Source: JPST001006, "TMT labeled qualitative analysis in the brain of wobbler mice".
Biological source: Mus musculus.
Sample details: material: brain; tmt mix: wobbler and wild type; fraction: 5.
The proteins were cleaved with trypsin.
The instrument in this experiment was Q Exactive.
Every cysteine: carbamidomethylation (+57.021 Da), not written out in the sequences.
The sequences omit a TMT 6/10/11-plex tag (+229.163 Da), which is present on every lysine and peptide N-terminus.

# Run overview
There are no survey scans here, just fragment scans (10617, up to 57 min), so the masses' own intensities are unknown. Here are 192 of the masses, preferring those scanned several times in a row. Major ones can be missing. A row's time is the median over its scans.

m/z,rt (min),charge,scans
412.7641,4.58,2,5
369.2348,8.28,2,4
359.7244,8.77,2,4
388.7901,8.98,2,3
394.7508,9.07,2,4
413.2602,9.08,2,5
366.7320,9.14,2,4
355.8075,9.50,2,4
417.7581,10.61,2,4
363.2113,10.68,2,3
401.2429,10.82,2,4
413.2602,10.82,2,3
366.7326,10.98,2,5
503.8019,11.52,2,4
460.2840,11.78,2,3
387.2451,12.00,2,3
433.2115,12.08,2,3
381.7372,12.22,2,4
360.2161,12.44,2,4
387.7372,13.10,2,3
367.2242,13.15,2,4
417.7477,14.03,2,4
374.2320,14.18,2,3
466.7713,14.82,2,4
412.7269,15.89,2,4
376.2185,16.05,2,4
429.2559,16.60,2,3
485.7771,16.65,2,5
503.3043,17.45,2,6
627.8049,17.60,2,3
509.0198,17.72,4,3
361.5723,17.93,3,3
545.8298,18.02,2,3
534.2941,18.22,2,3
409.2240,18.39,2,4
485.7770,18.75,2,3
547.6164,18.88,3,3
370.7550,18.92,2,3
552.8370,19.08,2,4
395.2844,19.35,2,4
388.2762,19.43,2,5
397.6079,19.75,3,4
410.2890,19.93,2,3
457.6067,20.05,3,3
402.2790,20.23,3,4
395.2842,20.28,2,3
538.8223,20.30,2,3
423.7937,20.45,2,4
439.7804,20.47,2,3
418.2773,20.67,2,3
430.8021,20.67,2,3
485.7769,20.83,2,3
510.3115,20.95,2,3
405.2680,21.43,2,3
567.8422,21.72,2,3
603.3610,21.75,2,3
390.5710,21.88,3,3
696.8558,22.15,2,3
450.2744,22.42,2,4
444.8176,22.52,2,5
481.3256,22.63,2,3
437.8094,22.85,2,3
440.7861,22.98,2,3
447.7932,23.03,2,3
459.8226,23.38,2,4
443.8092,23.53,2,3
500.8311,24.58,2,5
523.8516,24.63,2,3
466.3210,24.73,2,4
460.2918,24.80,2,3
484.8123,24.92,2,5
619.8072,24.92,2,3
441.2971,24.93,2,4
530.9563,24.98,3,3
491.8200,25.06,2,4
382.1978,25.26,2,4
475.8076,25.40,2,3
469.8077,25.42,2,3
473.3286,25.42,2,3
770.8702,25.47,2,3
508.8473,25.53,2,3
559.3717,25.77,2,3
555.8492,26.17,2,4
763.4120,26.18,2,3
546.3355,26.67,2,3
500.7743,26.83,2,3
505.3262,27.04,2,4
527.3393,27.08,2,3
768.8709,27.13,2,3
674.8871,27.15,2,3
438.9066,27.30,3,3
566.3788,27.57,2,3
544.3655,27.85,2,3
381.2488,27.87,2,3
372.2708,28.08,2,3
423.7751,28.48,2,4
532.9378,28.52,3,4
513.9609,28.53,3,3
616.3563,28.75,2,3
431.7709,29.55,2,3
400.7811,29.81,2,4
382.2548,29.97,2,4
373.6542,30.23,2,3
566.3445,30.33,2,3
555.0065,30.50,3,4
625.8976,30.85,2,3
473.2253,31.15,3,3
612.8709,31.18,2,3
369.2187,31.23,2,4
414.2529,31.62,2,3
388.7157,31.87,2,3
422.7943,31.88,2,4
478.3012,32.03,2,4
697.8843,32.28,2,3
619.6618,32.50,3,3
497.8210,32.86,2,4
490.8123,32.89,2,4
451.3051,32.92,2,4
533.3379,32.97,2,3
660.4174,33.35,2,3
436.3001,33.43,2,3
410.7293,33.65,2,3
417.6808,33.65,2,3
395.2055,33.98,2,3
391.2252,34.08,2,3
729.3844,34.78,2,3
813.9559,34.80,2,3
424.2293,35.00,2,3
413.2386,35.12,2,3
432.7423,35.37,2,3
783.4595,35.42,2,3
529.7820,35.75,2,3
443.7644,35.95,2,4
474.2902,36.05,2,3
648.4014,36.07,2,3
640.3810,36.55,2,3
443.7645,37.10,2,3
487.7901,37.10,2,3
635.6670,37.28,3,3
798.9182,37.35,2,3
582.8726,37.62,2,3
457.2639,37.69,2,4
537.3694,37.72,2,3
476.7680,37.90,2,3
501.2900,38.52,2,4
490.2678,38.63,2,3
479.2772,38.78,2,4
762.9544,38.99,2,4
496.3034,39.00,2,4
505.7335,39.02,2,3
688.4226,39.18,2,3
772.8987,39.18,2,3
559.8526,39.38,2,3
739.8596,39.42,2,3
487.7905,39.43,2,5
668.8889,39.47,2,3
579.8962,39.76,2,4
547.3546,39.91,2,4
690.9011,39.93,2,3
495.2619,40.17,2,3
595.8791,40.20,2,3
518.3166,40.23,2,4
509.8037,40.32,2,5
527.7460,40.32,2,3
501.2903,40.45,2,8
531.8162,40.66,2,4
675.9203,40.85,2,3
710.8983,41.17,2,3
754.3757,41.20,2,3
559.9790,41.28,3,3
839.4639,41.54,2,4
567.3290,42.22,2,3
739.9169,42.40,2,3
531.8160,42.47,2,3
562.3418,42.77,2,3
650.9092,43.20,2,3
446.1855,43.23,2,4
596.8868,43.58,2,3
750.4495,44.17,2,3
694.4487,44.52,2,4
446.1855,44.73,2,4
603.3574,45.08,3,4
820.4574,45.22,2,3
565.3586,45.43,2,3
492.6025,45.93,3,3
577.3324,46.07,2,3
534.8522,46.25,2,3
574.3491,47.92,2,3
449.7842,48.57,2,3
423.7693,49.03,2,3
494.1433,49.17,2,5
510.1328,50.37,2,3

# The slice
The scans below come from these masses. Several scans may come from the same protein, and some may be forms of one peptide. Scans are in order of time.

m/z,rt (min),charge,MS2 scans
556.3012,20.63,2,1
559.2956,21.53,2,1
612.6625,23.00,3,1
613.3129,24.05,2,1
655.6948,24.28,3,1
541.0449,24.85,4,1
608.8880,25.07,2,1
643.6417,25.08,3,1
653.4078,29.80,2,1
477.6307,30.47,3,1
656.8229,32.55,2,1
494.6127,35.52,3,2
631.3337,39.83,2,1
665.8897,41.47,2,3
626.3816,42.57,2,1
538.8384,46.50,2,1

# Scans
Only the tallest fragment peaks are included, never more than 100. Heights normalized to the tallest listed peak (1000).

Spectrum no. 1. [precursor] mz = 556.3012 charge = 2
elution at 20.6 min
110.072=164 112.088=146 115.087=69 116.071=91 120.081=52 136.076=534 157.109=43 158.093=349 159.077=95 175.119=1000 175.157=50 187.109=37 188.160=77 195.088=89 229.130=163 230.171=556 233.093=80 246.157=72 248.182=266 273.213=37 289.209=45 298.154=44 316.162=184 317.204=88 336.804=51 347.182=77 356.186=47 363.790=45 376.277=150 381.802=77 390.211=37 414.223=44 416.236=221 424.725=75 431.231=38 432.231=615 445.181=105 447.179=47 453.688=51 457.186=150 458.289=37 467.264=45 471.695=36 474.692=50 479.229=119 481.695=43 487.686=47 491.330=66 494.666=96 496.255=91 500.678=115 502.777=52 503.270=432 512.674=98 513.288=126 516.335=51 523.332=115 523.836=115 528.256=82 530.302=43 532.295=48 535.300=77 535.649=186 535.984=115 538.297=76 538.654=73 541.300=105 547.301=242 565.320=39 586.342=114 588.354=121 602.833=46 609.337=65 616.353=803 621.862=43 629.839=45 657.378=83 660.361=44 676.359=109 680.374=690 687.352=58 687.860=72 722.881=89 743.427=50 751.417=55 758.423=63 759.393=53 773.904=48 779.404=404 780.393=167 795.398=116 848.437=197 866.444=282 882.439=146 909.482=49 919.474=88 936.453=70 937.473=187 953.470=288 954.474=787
Candidates:
1. SDAIYSAR | 99%
Ions assigned:
175.119 → y1+
246.157 → y2+
496.255 → y4+
609.337 → y5+
680.374 → y6+
795.398 → y7+
317.204 → b1+
432.231 → b2+
503.270 → b3+
616.353 → b4+
779.404 → b5+
866.444 → b6+
937.473 → b7+
157.109 → y1-H2O+
158.093 → y1-NH3+
229.130 → y2-NH3+
316.162 → y3-NH3+
479.229 → y4-NH3+
414.223 → b2-H2O+
848.437 → b6-H2O+
919.474 → b7-H2O+
289.209 → a1+
588.354 → a4+
751.417 → a5+
547.301 → parent-H2O++
159.077 → int(SA)
112.088 → imm. R-NH3
136.076 → imm. Y
230.171 → intact tag

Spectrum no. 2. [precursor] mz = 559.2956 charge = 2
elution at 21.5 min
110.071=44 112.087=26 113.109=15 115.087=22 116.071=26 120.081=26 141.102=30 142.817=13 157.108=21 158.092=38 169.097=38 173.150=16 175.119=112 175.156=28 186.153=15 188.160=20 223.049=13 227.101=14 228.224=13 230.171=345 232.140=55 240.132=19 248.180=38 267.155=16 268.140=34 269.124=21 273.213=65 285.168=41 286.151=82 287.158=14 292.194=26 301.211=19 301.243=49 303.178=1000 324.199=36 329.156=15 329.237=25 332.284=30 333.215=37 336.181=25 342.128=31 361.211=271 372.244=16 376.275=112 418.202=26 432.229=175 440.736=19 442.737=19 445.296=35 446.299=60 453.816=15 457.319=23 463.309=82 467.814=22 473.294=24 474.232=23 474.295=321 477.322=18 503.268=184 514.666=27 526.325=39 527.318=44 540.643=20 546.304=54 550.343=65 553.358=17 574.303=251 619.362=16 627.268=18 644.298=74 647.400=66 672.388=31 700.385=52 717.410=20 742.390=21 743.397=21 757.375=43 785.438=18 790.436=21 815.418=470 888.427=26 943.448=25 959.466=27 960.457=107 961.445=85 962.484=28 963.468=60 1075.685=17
Candidates:
1. MIPEDQR | 95%
Ions assigned:
175.119 → y1+
303.178 → y2+
418.202 → y3+
644.298 → y5+
361.211 → b1+
474.295 → b2+
700.385 → b4+
815.418 → b5+
157.108 → y1-H2O+
158.092 → y1-NH3+
285.168 → y2-H2O+
286.151 → y2-NH3+
627.268 → y5-NH3+
333.215 → a1+
446.299 → a2+
227.101 → int(PE)
342.128 → int(PED)
112.087 → imm. R-NH3
230.171 → intact tag

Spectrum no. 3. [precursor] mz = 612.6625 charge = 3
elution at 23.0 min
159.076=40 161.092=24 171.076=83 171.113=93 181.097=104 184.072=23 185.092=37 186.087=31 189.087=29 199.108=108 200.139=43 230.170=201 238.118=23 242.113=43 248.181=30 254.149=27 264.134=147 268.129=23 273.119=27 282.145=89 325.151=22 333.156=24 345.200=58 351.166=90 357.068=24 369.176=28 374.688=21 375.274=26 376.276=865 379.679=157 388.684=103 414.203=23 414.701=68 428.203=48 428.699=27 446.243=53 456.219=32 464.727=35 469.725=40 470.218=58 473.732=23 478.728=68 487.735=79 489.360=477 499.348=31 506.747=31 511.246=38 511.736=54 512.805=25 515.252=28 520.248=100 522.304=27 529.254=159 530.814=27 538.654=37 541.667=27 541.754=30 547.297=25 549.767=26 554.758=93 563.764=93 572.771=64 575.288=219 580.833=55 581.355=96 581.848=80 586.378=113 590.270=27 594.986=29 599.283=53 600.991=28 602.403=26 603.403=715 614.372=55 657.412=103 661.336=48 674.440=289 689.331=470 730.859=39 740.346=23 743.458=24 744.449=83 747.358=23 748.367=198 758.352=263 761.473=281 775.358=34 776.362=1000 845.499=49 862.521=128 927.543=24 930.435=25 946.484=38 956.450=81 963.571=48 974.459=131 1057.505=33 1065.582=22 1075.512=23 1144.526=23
Candidates:
1. DTENSPTTSANLK | 99%
Ions assigned:
376.276 → y1+
489.360 → y2+
603.403 → y3+
674.440 → y4+
761.473 → y5+
862.521 → y6+
963.571 → y7+
530.814 → y8++
345.200 → b1+
446.243 → b2+
575.288 → b3+
689.331 → b4+
776.362 → b5+
974.459 → b7+
1075.512 → b8+
586.378 → y3-NH3+
657.412 → y4-NH3+
743.458 → y5-H2O+
744.449 → y5-NH3+
845.499 → y6-NH3+
522.304 → y8-NH3++
758.352 → b5-H2O+
956.450 → b7-H2O+
1057.505 → b8-H2O+
1144.526 → b9-H2O+
547.297 → a3+
661.336 → a4+
748.367 → a5+
159.076 → int(SA)
161.092 → int(TS-CO)
171.076 → int(TS-H2O)
171.113 → int(PT-CO)
181.097 → int(PT-H2O)
185.092 → int(SP)
186.087 → int(AN)
189.087 → int(TS)
199.108 → int(PT)
273.119 → int(SAN)
230.170 → intact tag

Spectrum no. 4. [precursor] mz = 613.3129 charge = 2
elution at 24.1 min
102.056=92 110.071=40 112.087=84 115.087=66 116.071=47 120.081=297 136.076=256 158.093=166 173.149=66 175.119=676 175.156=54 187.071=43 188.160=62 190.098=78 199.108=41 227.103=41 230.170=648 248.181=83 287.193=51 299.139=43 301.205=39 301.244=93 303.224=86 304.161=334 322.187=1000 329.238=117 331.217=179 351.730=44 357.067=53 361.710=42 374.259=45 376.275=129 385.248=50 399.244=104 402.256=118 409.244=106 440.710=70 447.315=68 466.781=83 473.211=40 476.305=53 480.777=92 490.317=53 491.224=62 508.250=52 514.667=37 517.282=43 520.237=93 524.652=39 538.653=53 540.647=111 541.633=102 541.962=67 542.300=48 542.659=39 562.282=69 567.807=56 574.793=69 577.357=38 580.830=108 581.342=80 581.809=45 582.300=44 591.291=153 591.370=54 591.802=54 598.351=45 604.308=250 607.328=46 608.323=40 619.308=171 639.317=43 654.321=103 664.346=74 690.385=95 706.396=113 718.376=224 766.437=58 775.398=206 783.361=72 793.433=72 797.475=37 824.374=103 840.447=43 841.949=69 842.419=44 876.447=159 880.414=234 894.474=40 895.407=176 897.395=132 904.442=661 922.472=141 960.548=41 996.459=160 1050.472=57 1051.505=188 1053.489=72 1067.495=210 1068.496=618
Candidates:
1. TACGVGEFR | 99%
Ions assigned:
175.119 → y1+
322.187 → y2+
508.250 → y4+
607.328 → y5+
304.161 → y5++
664.346 → y6+
824.374 → y7+
895.407 → y8+
331.217 → b1+
402.256 → b2+
562.282 → b3+
619.308 → b4+
718.376 → b5+
775.398 → b6+
904.442 → b7+
1051.505 → b8+
158.093 → y1-NH3+
491.224 → y4-NH3+
303.224 → a1+
374.259 → a2+
690.385 → a5+
876.447 → a7+
604.308 → parent-H2O++
187.071 → int(GE)
102.056 → imm. E
112.087 → imm. R-NH3
120.081 → imm. F
230.170 → intact tag

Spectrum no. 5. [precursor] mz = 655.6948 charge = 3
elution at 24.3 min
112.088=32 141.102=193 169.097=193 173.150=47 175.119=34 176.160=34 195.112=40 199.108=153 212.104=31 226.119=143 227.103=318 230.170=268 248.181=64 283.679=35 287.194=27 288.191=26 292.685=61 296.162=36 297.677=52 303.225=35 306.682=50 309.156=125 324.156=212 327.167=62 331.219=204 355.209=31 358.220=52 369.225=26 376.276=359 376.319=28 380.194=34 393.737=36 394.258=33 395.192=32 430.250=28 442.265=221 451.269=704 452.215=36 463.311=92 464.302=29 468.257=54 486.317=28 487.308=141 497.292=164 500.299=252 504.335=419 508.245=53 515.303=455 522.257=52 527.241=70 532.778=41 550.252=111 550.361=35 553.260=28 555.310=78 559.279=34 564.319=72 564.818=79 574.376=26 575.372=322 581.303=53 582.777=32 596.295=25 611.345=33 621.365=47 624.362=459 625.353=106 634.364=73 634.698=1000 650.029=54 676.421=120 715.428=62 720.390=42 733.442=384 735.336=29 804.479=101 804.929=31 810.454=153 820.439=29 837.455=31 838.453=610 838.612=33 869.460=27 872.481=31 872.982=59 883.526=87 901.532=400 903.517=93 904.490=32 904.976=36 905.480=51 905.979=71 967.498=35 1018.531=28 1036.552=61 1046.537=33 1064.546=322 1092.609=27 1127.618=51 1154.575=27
Candidates:
1. TPSPPEPEPAGTAQK | 99%
Ions assigned:
376.276 → y1+
504.335 → y2+
575.372 → y3+
288.191 → y3++
676.421 → y4+
733.442 → y5+
804.479 → y6+
901.532 → y7+
451.269 → y7++
1127.618 → y9+
564.319 → y9++
331.219 → b1+
515.303 → b3+
838.453 → b6+
1064.546 → b8+
715.428 → y5-H2O+
358.220 → y5-H2O++
393.737 → y6-H2O++
883.526 → y7-H2O+
442.265 → y7-H2O++
555.310 → y9-H2O++
497.292 → b3-H2O+
820.439 → b6-H2O+
1046.537 → b8-H2O+
303.225 → a1+
487.308 → a3+
810.454 → a6+
1036.552 → a8+
141.102 → int(PA-CO)
169.097 → int(PA)
195.112 → int(PP)
199.108 → int(PE-CO)
226.119 → int(PAG)
227.103 → int(PE)
324.156 → int(PPE)
327.167 → int(PAGT)
395.192 → int(PEPA)
452.215 → int(PEPAG)
508.245 → int(PSPPE)
550.252 → int(PPEPE)
553.260 → int(PEPAGT)
230.170 → intact tag
564.818 → y9++ 13C

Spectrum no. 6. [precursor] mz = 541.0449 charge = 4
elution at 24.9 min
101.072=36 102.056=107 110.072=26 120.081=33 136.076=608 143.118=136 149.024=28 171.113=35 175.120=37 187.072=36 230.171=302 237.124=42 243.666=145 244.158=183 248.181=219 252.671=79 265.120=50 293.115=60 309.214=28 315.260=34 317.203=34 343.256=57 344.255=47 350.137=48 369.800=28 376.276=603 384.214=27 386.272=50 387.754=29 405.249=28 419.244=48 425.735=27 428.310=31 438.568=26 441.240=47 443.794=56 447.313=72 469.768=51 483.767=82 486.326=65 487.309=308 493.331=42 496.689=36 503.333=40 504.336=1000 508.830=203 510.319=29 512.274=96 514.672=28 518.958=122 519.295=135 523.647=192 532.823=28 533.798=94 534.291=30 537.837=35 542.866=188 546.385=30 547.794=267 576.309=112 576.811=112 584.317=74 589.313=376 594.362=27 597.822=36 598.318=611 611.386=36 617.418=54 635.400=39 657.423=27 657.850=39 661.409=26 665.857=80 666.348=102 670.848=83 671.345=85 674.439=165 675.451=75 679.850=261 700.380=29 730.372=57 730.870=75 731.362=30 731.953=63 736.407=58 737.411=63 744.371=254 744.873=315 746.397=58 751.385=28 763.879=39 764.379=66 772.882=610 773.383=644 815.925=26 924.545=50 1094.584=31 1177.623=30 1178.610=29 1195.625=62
Candidates:
1. RPQPEEGATYEGIQK | 99%
Ions assigned:
376.276 → y1+
504.336 → y2+
252.671 → y2++
617.418 → y3+
309.214 → y3++
674.439 → y4+
386.272 → b1+
611.386 → b3+
419.244 → b5++
483.767 → b6++
512.274 → b7++
1094.584 → b8+
547.794 → b8++
1195.625 → b9+
598.318 → b9++
679.850 → b10++
744.371 → b11++
772.882 → b12++
486.326 → y2-H2O+
487.309 → y2-NH3+
244.158 → y2-NH3++
594.362 → b3-NH3+
1177.623 → b9-H2O+
1178.610 → b9-NH3+
589.313 → b9-H2O++
670.848 → b10-H2O++
763.879 → b12-H2O++
143.118 → int(GI-CO)
171.113 → int(GI)
187.072 → int(EG)
237.124 → int(TY-CO)
265.120 → int(TY)
293.115 → int(YE)
350.137 → int(YEG)
101.072 → imm. Q
102.056 → imm. E
136.076 → imm. Y
230.171 → intact tag
671.345 → b10-H2O++ 13C
744.873 → b11++ 13C
764.379 → b12-H2O++ 13C
773.383 → b12++ 13C

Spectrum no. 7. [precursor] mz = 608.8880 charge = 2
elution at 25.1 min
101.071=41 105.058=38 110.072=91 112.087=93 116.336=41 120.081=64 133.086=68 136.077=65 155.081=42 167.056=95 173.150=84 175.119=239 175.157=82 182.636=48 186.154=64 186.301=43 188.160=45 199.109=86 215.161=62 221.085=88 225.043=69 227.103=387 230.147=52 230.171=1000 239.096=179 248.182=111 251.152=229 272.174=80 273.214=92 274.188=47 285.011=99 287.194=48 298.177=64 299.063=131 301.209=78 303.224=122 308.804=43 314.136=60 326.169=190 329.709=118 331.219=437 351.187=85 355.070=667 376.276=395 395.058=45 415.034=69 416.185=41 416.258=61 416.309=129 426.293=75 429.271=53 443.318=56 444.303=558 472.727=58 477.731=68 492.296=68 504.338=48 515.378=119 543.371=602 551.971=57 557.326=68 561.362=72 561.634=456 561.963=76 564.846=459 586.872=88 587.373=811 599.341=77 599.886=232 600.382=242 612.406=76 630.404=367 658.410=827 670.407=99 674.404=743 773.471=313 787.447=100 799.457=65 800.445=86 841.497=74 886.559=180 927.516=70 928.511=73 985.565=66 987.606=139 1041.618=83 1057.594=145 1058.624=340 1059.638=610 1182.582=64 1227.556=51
Candidates:
1. TLVSPNK | 95%
Ions assigned:
376.276 → y1+
587.373 → y3+
674.404 → y4+
773.471 → y5+
886.559 → y6+
331.219 → b1+
444.303 → b2+
543.371 → b3+
630.404 → b4+
841.497 → b6+
426.293 → b2-H2O+
303.224 → a1+
416.309 → a2+
515.378 → a3+
599.886 → parent-H2O++
230.171 → intact tag
600.382 → parent-H2O++ 13C

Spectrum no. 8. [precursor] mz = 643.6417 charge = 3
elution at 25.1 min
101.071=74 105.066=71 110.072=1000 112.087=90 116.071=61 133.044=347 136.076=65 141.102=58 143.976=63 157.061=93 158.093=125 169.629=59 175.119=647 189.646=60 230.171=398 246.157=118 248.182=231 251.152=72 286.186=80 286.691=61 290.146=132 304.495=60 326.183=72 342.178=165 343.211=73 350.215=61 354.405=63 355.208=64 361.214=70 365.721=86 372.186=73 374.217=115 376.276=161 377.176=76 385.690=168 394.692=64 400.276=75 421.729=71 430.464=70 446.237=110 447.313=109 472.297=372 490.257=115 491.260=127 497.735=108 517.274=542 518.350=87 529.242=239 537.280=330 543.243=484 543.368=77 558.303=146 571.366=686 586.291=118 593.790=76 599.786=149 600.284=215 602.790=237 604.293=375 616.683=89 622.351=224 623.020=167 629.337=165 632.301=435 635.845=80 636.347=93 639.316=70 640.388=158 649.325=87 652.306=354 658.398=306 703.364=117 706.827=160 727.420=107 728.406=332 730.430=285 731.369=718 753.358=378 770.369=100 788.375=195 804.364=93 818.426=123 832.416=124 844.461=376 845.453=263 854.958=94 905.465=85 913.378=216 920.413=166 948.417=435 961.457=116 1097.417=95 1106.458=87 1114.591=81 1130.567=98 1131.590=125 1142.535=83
Candidates:
1. MENPSCHLVDASPSR | 99%
Ions assigned:
175.119 → y1+
446.237 → y4+
517.274 → y5+
632.301 → y6+
731.369 → y7+
844.461 → y8+
491.260 → y9++
361.214 → b1+
490.257 → b2+
604.293 → b3+
788.375 → b5+
948.417 → b6+
543.243 → b7++
599.786 → b8++
649.325 → b9++
706.827 → b10++
158.093 → y1-NH3+
342.178 → y3-NH3+
586.291 → b3-H2O+
770.369 → b5-H2O+
920.413 → a6+
110.072 → imm. H
112.087 → imm. R-NH3
133.044 → imm. C(cam)
230.171 → intact tag
600.284 → b8++ 13C

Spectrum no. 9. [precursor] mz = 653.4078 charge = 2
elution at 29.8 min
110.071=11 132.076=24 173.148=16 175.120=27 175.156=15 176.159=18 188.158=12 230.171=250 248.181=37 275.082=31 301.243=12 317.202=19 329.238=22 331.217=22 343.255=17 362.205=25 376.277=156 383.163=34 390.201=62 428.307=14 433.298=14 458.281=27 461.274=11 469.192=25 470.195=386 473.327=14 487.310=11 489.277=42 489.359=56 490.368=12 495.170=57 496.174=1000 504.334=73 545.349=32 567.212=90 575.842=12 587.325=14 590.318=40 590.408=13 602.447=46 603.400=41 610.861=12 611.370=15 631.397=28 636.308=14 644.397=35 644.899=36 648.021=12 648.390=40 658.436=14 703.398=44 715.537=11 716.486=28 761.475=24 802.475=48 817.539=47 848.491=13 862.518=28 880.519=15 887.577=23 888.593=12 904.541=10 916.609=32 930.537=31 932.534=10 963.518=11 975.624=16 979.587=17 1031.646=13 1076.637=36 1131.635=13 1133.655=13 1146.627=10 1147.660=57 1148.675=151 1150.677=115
Candidates:
1. CVTLVQK | 80%
Ions assigned:
376.277 → y1+
504.334 → y2+
603.400 → y3+
716.486 → y4+
817.539 → y5+
916.609 → y6+
390.201 → b1+
489.277 → b2+
590.318 → b3+
703.398 → b4+
802.475 → b5+
930.537 → b6+
487.310 → y2-NH3+
362.205 → a1+
461.274 → a2+
644.397 → parent-H2O++
644.899 → parent-NH3++
230.171 → intact tag

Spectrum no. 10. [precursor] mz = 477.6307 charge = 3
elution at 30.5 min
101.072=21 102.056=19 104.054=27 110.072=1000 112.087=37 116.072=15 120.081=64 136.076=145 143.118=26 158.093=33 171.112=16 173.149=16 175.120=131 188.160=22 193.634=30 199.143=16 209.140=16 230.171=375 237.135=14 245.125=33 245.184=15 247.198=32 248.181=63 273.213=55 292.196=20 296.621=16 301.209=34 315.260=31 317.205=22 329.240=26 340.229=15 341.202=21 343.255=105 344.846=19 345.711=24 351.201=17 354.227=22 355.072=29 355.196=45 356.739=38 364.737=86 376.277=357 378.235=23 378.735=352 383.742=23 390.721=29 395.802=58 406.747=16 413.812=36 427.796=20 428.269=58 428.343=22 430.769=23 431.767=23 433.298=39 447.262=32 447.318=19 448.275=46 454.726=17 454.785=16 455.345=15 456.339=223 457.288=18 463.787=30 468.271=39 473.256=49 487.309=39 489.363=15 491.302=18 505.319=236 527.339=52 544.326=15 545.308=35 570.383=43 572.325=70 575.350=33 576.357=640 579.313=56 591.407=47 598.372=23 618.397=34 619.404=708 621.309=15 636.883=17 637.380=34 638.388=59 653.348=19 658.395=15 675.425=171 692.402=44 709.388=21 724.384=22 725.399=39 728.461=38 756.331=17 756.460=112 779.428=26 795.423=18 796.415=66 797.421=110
Candidates:
1. LIYHVAEK | 99%
Ions assigned:
376.277 → y1+
505.319 → y2+
576.357 → y3+
675.425 → y4+
406.747 → y5++
343.255 → b1+
456.339 → b2+
619.404 → b3+
756.460 → b4+
378.735 → b4++
428.269 → b5++
463.787 → b6++
487.309 → y2-H2O+
658.395 → y4-NH3+
454.785 → b6-H2O++
315.260 → a1+
428.343 → a2+
591.407 → a3+
143.118 → int(VA-CO)
171.112 → int(VA)
209.140 → int(HV-CO)
237.135 → int(HV)
102.056 → imm. E
110.072 → imm. H
136.076 → imm. Y
230.171 → intact tag

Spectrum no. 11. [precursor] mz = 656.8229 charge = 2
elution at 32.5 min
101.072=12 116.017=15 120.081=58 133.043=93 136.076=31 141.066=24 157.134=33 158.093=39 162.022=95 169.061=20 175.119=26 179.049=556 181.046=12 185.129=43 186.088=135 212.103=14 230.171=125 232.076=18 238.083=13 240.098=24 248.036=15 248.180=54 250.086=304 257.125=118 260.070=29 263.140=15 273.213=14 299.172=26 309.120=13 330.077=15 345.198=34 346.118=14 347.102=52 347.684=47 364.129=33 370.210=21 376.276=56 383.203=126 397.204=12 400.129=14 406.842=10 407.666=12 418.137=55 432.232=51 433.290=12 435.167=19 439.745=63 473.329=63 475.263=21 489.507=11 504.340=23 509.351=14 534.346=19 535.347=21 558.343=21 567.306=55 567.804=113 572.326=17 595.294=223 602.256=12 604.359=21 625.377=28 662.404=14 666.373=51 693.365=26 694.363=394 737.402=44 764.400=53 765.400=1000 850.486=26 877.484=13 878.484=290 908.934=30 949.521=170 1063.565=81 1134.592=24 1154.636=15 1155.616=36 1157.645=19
Candidates:
1. DSYVAIANAC | 99%
Ions assigned:
179.049 → y1+
250.086 → y2+
364.129 → y3+
435.167 → y4+
345.198 → b1+
432.232 → b2+
595.294 → b3+
694.363 → b4+
765.400 → b5+
878.484 → b6+
949.521 → b7+
1063.565 → b8+
1134.592 → b9+
232.076 → y2-H2O+
346.118 → y3-H2O+
347.102 → y3-NH3+
418.137 → y4-NH3+
602.256 → y6-NH3+
737.402 → a5+
850.486 → a6+
157.134 → int(AI-CO)
158.093 → int(AN-CO)
185.129 → int(AI)
186.088 → int(AN)
257.125 → int(ANA)
263.140 → int(YV)
299.172 → int(IAN)
370.210 → int(AIAN)
133.043 → imm. C(cam)
136.076 → imm. Y
230.171 → intact tag

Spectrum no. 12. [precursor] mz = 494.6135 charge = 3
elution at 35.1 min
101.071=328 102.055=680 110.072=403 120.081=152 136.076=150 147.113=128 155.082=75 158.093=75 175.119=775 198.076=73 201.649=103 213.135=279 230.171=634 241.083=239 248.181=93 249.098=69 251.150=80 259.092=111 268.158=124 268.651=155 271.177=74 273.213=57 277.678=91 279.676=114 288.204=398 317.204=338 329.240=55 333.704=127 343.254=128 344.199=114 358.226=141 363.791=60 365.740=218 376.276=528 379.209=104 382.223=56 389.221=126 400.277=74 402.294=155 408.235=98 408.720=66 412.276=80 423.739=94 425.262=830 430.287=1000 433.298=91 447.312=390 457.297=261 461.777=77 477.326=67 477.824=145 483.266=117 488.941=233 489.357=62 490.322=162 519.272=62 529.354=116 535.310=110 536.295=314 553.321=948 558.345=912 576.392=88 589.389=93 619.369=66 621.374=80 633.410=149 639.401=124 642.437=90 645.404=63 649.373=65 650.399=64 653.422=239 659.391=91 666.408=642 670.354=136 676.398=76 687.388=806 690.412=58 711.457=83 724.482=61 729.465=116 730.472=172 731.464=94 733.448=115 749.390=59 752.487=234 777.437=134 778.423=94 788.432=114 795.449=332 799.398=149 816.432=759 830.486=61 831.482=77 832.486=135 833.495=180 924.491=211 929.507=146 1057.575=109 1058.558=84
Candidates:
1. SIQEELQHLR | 99%
Ions assigned:
175.119 → y1+
288.204 → y2+
425.262 → y3+
213.135 → y3++
553.321 → y4+
666.408 → y5+
333.704 → y5++
795.449 → y6+
924.491 → y7+
317.204 → b1+
430.287 → b2+
558.345 → b3+
687.388 → b4+
816.432 → b5+
929.507 → b6+
1057.575 → b7+
158.093 → y1-NH3+
271.177 → y2-NH3+
408.235 → y3-NH3+
535.310 → y4-H2O+
536.295 → y4-NH3+
268.651 → y4-NH3++
649.373 → y5-NH3+
777.437 → y6-H2O+
778.423 → y6-NH3+
389.221 → y6-H2O++
412.276 → b2-H2O+
799.398 → b5-NH3+
402.294 → a2+
659.391 → a4+
788.432 → a5+
488.941 → parent-NH3+++
241.083 → int(EE-H2O)
251.150 → int(HL)
259.092 → int(EE)
379.209 → int(LQH)
101.071 → imm. Q
102.055 → imm. E
110.072 → imm. H
230.171 → intact tag

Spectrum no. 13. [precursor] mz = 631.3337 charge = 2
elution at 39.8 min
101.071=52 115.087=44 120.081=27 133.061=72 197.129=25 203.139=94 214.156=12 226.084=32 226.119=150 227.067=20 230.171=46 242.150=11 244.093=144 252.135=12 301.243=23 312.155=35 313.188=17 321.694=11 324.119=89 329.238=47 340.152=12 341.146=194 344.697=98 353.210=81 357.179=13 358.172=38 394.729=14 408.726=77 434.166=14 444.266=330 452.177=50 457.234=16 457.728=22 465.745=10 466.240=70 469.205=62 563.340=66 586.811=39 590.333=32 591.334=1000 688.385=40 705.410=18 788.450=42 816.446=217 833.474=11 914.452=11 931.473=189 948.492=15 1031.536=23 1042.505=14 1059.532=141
Candidates:
1. VDFPQDQLA | 99%
Ions assigned:
203.139 → y2+
329.238 → b1+
444.266 → b2+
591.334 → b3+
688.385 → b4+
816.446 → b5+
931.473 → b6+
1059.532 → b7+
313.188 → y3-H2O+
914.452 → b6-NH3+
1042.505 → b7-NH3+
301.243 → a1+
563.340 → a3+
788.450 → a5+
1031.536 → a7+
214.156 → int(QL-CO)
226.119 → int(PQ)
242.150 → int(QL)
244.093 → int(QD)
341.146 → int(PQD)
357.179 → int(DQL)
469.205 → int(PQDQ)
101.071 → imm. Q
120.081 → imm. F
230.171 → intact tag

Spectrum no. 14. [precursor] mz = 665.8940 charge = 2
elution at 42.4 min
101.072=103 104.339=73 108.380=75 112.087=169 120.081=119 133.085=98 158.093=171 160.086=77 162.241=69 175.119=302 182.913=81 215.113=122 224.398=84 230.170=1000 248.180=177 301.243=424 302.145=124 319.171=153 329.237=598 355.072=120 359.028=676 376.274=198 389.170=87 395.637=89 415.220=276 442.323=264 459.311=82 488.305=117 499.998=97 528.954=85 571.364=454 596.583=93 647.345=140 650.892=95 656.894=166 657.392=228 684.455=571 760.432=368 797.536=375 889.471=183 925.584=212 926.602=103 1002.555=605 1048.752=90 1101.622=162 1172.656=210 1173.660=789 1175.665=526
Candidates:
1. VLELIQSSGR | 99%
Ions assigned:
175.119 → y1+
319.171 → y3+
647.345 → y6+
760.432 → y7+
889.471 → y8+
1002.555 → y9+
329.237 → b1+
442.323 → b2+
571.364 → b3+
684.455 → b4+
797.536 → b5+
925.584 → b6+
158.093 → y1-NH3+
215.113 → y2-NH3+
302.145 → y3-NH3+
389.170 → y4-NH3+
301.243 → a1+
656.894 → parent-H2O++
657.392 → parent-NH3++
101.072 → imm. Q
112.087 → imm. R-NH3
230.170 → intact tag

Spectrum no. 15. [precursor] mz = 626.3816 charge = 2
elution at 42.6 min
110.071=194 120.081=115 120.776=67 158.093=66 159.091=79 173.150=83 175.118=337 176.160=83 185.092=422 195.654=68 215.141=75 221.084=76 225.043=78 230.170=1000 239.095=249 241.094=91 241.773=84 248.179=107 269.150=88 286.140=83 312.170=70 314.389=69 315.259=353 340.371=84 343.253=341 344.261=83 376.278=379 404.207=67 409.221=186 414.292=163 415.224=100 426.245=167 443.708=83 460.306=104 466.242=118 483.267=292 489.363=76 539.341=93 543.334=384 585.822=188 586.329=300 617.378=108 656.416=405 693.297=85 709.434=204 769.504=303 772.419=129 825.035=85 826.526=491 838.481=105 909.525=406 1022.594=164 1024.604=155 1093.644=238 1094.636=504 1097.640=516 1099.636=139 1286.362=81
Candidates:
1. LAELLGPPGR | 99%
Ions assigned:
175.118 → y1+
426.245 → y4+
483.267 → y5+
709.434 → y7+
838.481 → y8+
909.525 → y9+
343.253 → b1+
414.292 → b2+
543.334 → b3+
656.416 → b4+
769.504 → b5+
826.526 → b6+
158.093 → y1-NH3+
312.170 → y3-NH3+
409.221 → y4-NH3+
466.242 → y5-NH3+
315.259 → a1+
617.378 → parent-H2O++
230.170 → intact tag

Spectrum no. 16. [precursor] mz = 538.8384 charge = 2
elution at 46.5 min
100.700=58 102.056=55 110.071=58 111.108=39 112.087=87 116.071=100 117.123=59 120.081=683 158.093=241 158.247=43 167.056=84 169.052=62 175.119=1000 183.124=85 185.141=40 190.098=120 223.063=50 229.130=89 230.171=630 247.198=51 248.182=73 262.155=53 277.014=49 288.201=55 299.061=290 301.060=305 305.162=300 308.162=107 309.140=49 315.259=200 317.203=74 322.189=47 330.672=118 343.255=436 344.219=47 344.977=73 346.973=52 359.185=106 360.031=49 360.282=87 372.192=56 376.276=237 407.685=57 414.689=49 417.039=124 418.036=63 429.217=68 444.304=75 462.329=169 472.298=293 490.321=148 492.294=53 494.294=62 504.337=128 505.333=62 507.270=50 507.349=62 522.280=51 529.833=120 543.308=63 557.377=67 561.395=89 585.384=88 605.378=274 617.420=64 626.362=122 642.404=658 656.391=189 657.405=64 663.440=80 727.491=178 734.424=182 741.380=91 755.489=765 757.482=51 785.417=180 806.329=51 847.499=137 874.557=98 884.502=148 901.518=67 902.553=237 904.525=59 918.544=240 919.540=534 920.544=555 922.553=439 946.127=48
Candidates:
1. LELGLFR | 98%
Ions assigned:
175.119 → y1+
322.189 → y2+
492.294 → y4+
605.378 → y5+
734.424 → y6+
343.255 → b1+
472.298 → b2+
585.384 → b3+
642.404 → b4+
755.489 → b5+
902.553 → b6+
158.093 → y1-NH3+
305.162 → y2-NH3+
315.259 → a1+
444.304 → a2+
727.491 → a5+
874.557 → a6+
529.833 → parent-H2O++
102.056 → imm. E
112.087 → imm. R-NH3
120.081 → imm. F
230.171 → intact tag
Another precursor seems to contribute: NQALVELLQK/3 at m/z 538.67, with y1+ 376.276, y2+ 504.337, b3+ 543.308, y3+ 617.420, b4+ 656.391, b6+ 884.502

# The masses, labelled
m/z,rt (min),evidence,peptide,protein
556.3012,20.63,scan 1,SDAIYSAR,Lrp1
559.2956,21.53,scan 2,MIPEDQR,Plec
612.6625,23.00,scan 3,DTENSPTTSANLK,Bcas1
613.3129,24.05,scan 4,TACGVGEFR,Lrp1
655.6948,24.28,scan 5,TPSPPEPEPAGTAQK,Bcas1
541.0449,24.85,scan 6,RPQPEEGATYEGIQK,Aldh1l1
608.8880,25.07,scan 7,TLVSPNK,Bcas1
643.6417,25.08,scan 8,MENPSCHLVDASPSR,Cmpk2
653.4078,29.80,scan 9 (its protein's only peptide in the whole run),CVTLVQK (uncertain),"Tnpo2, if the peptide is right (rests on one peptide)"
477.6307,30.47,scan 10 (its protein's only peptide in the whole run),LIYHVAEK,Mon1b (rests on one peptide)
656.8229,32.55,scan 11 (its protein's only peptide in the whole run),DSYVAIANAC,Slc32a1 (rests on one peptide)
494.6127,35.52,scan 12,SIQEELQHLR,Plec
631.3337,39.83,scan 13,VDFPQDQLA,Mdh2
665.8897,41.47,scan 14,VLELIQSSGR,Cmpk2
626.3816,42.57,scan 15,LAELLGPPGR,Cmpk2
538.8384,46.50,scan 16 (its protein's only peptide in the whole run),LELGLFR,Gdpgp1 (rests on one peptide)

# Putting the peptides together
- Scans 1 and 4: 2 peptides of Prolow-density lipoprotein receptor-related protein 1 (Lrp1, Q91ZX7). These scans cover residues 1456-1463 and 2604-2612 of its 4545 residues.
- Scans 2 and 12: 2 peptides of Plectin (Plec, Q9QXS1). These scans cover residues 1562-1571 and 3739-3745 of its 4691 residues.
- Scans 3, 5 and 7: 3 peptides of Breast carcinoma-amplified sequence 1 homolog (Bcas1, Q80YN3). These scans cover residues 293-299, 356-368 and 523-537 of its 633 residues.
- Scans 8, 14 and 15: 3 peptides of UMP-CMP kinase 2, mitochondrial (Cmpk2, Q3U5Q7). These scans cover residues 62-71, 417-431 and 438-447 of its 447 residues.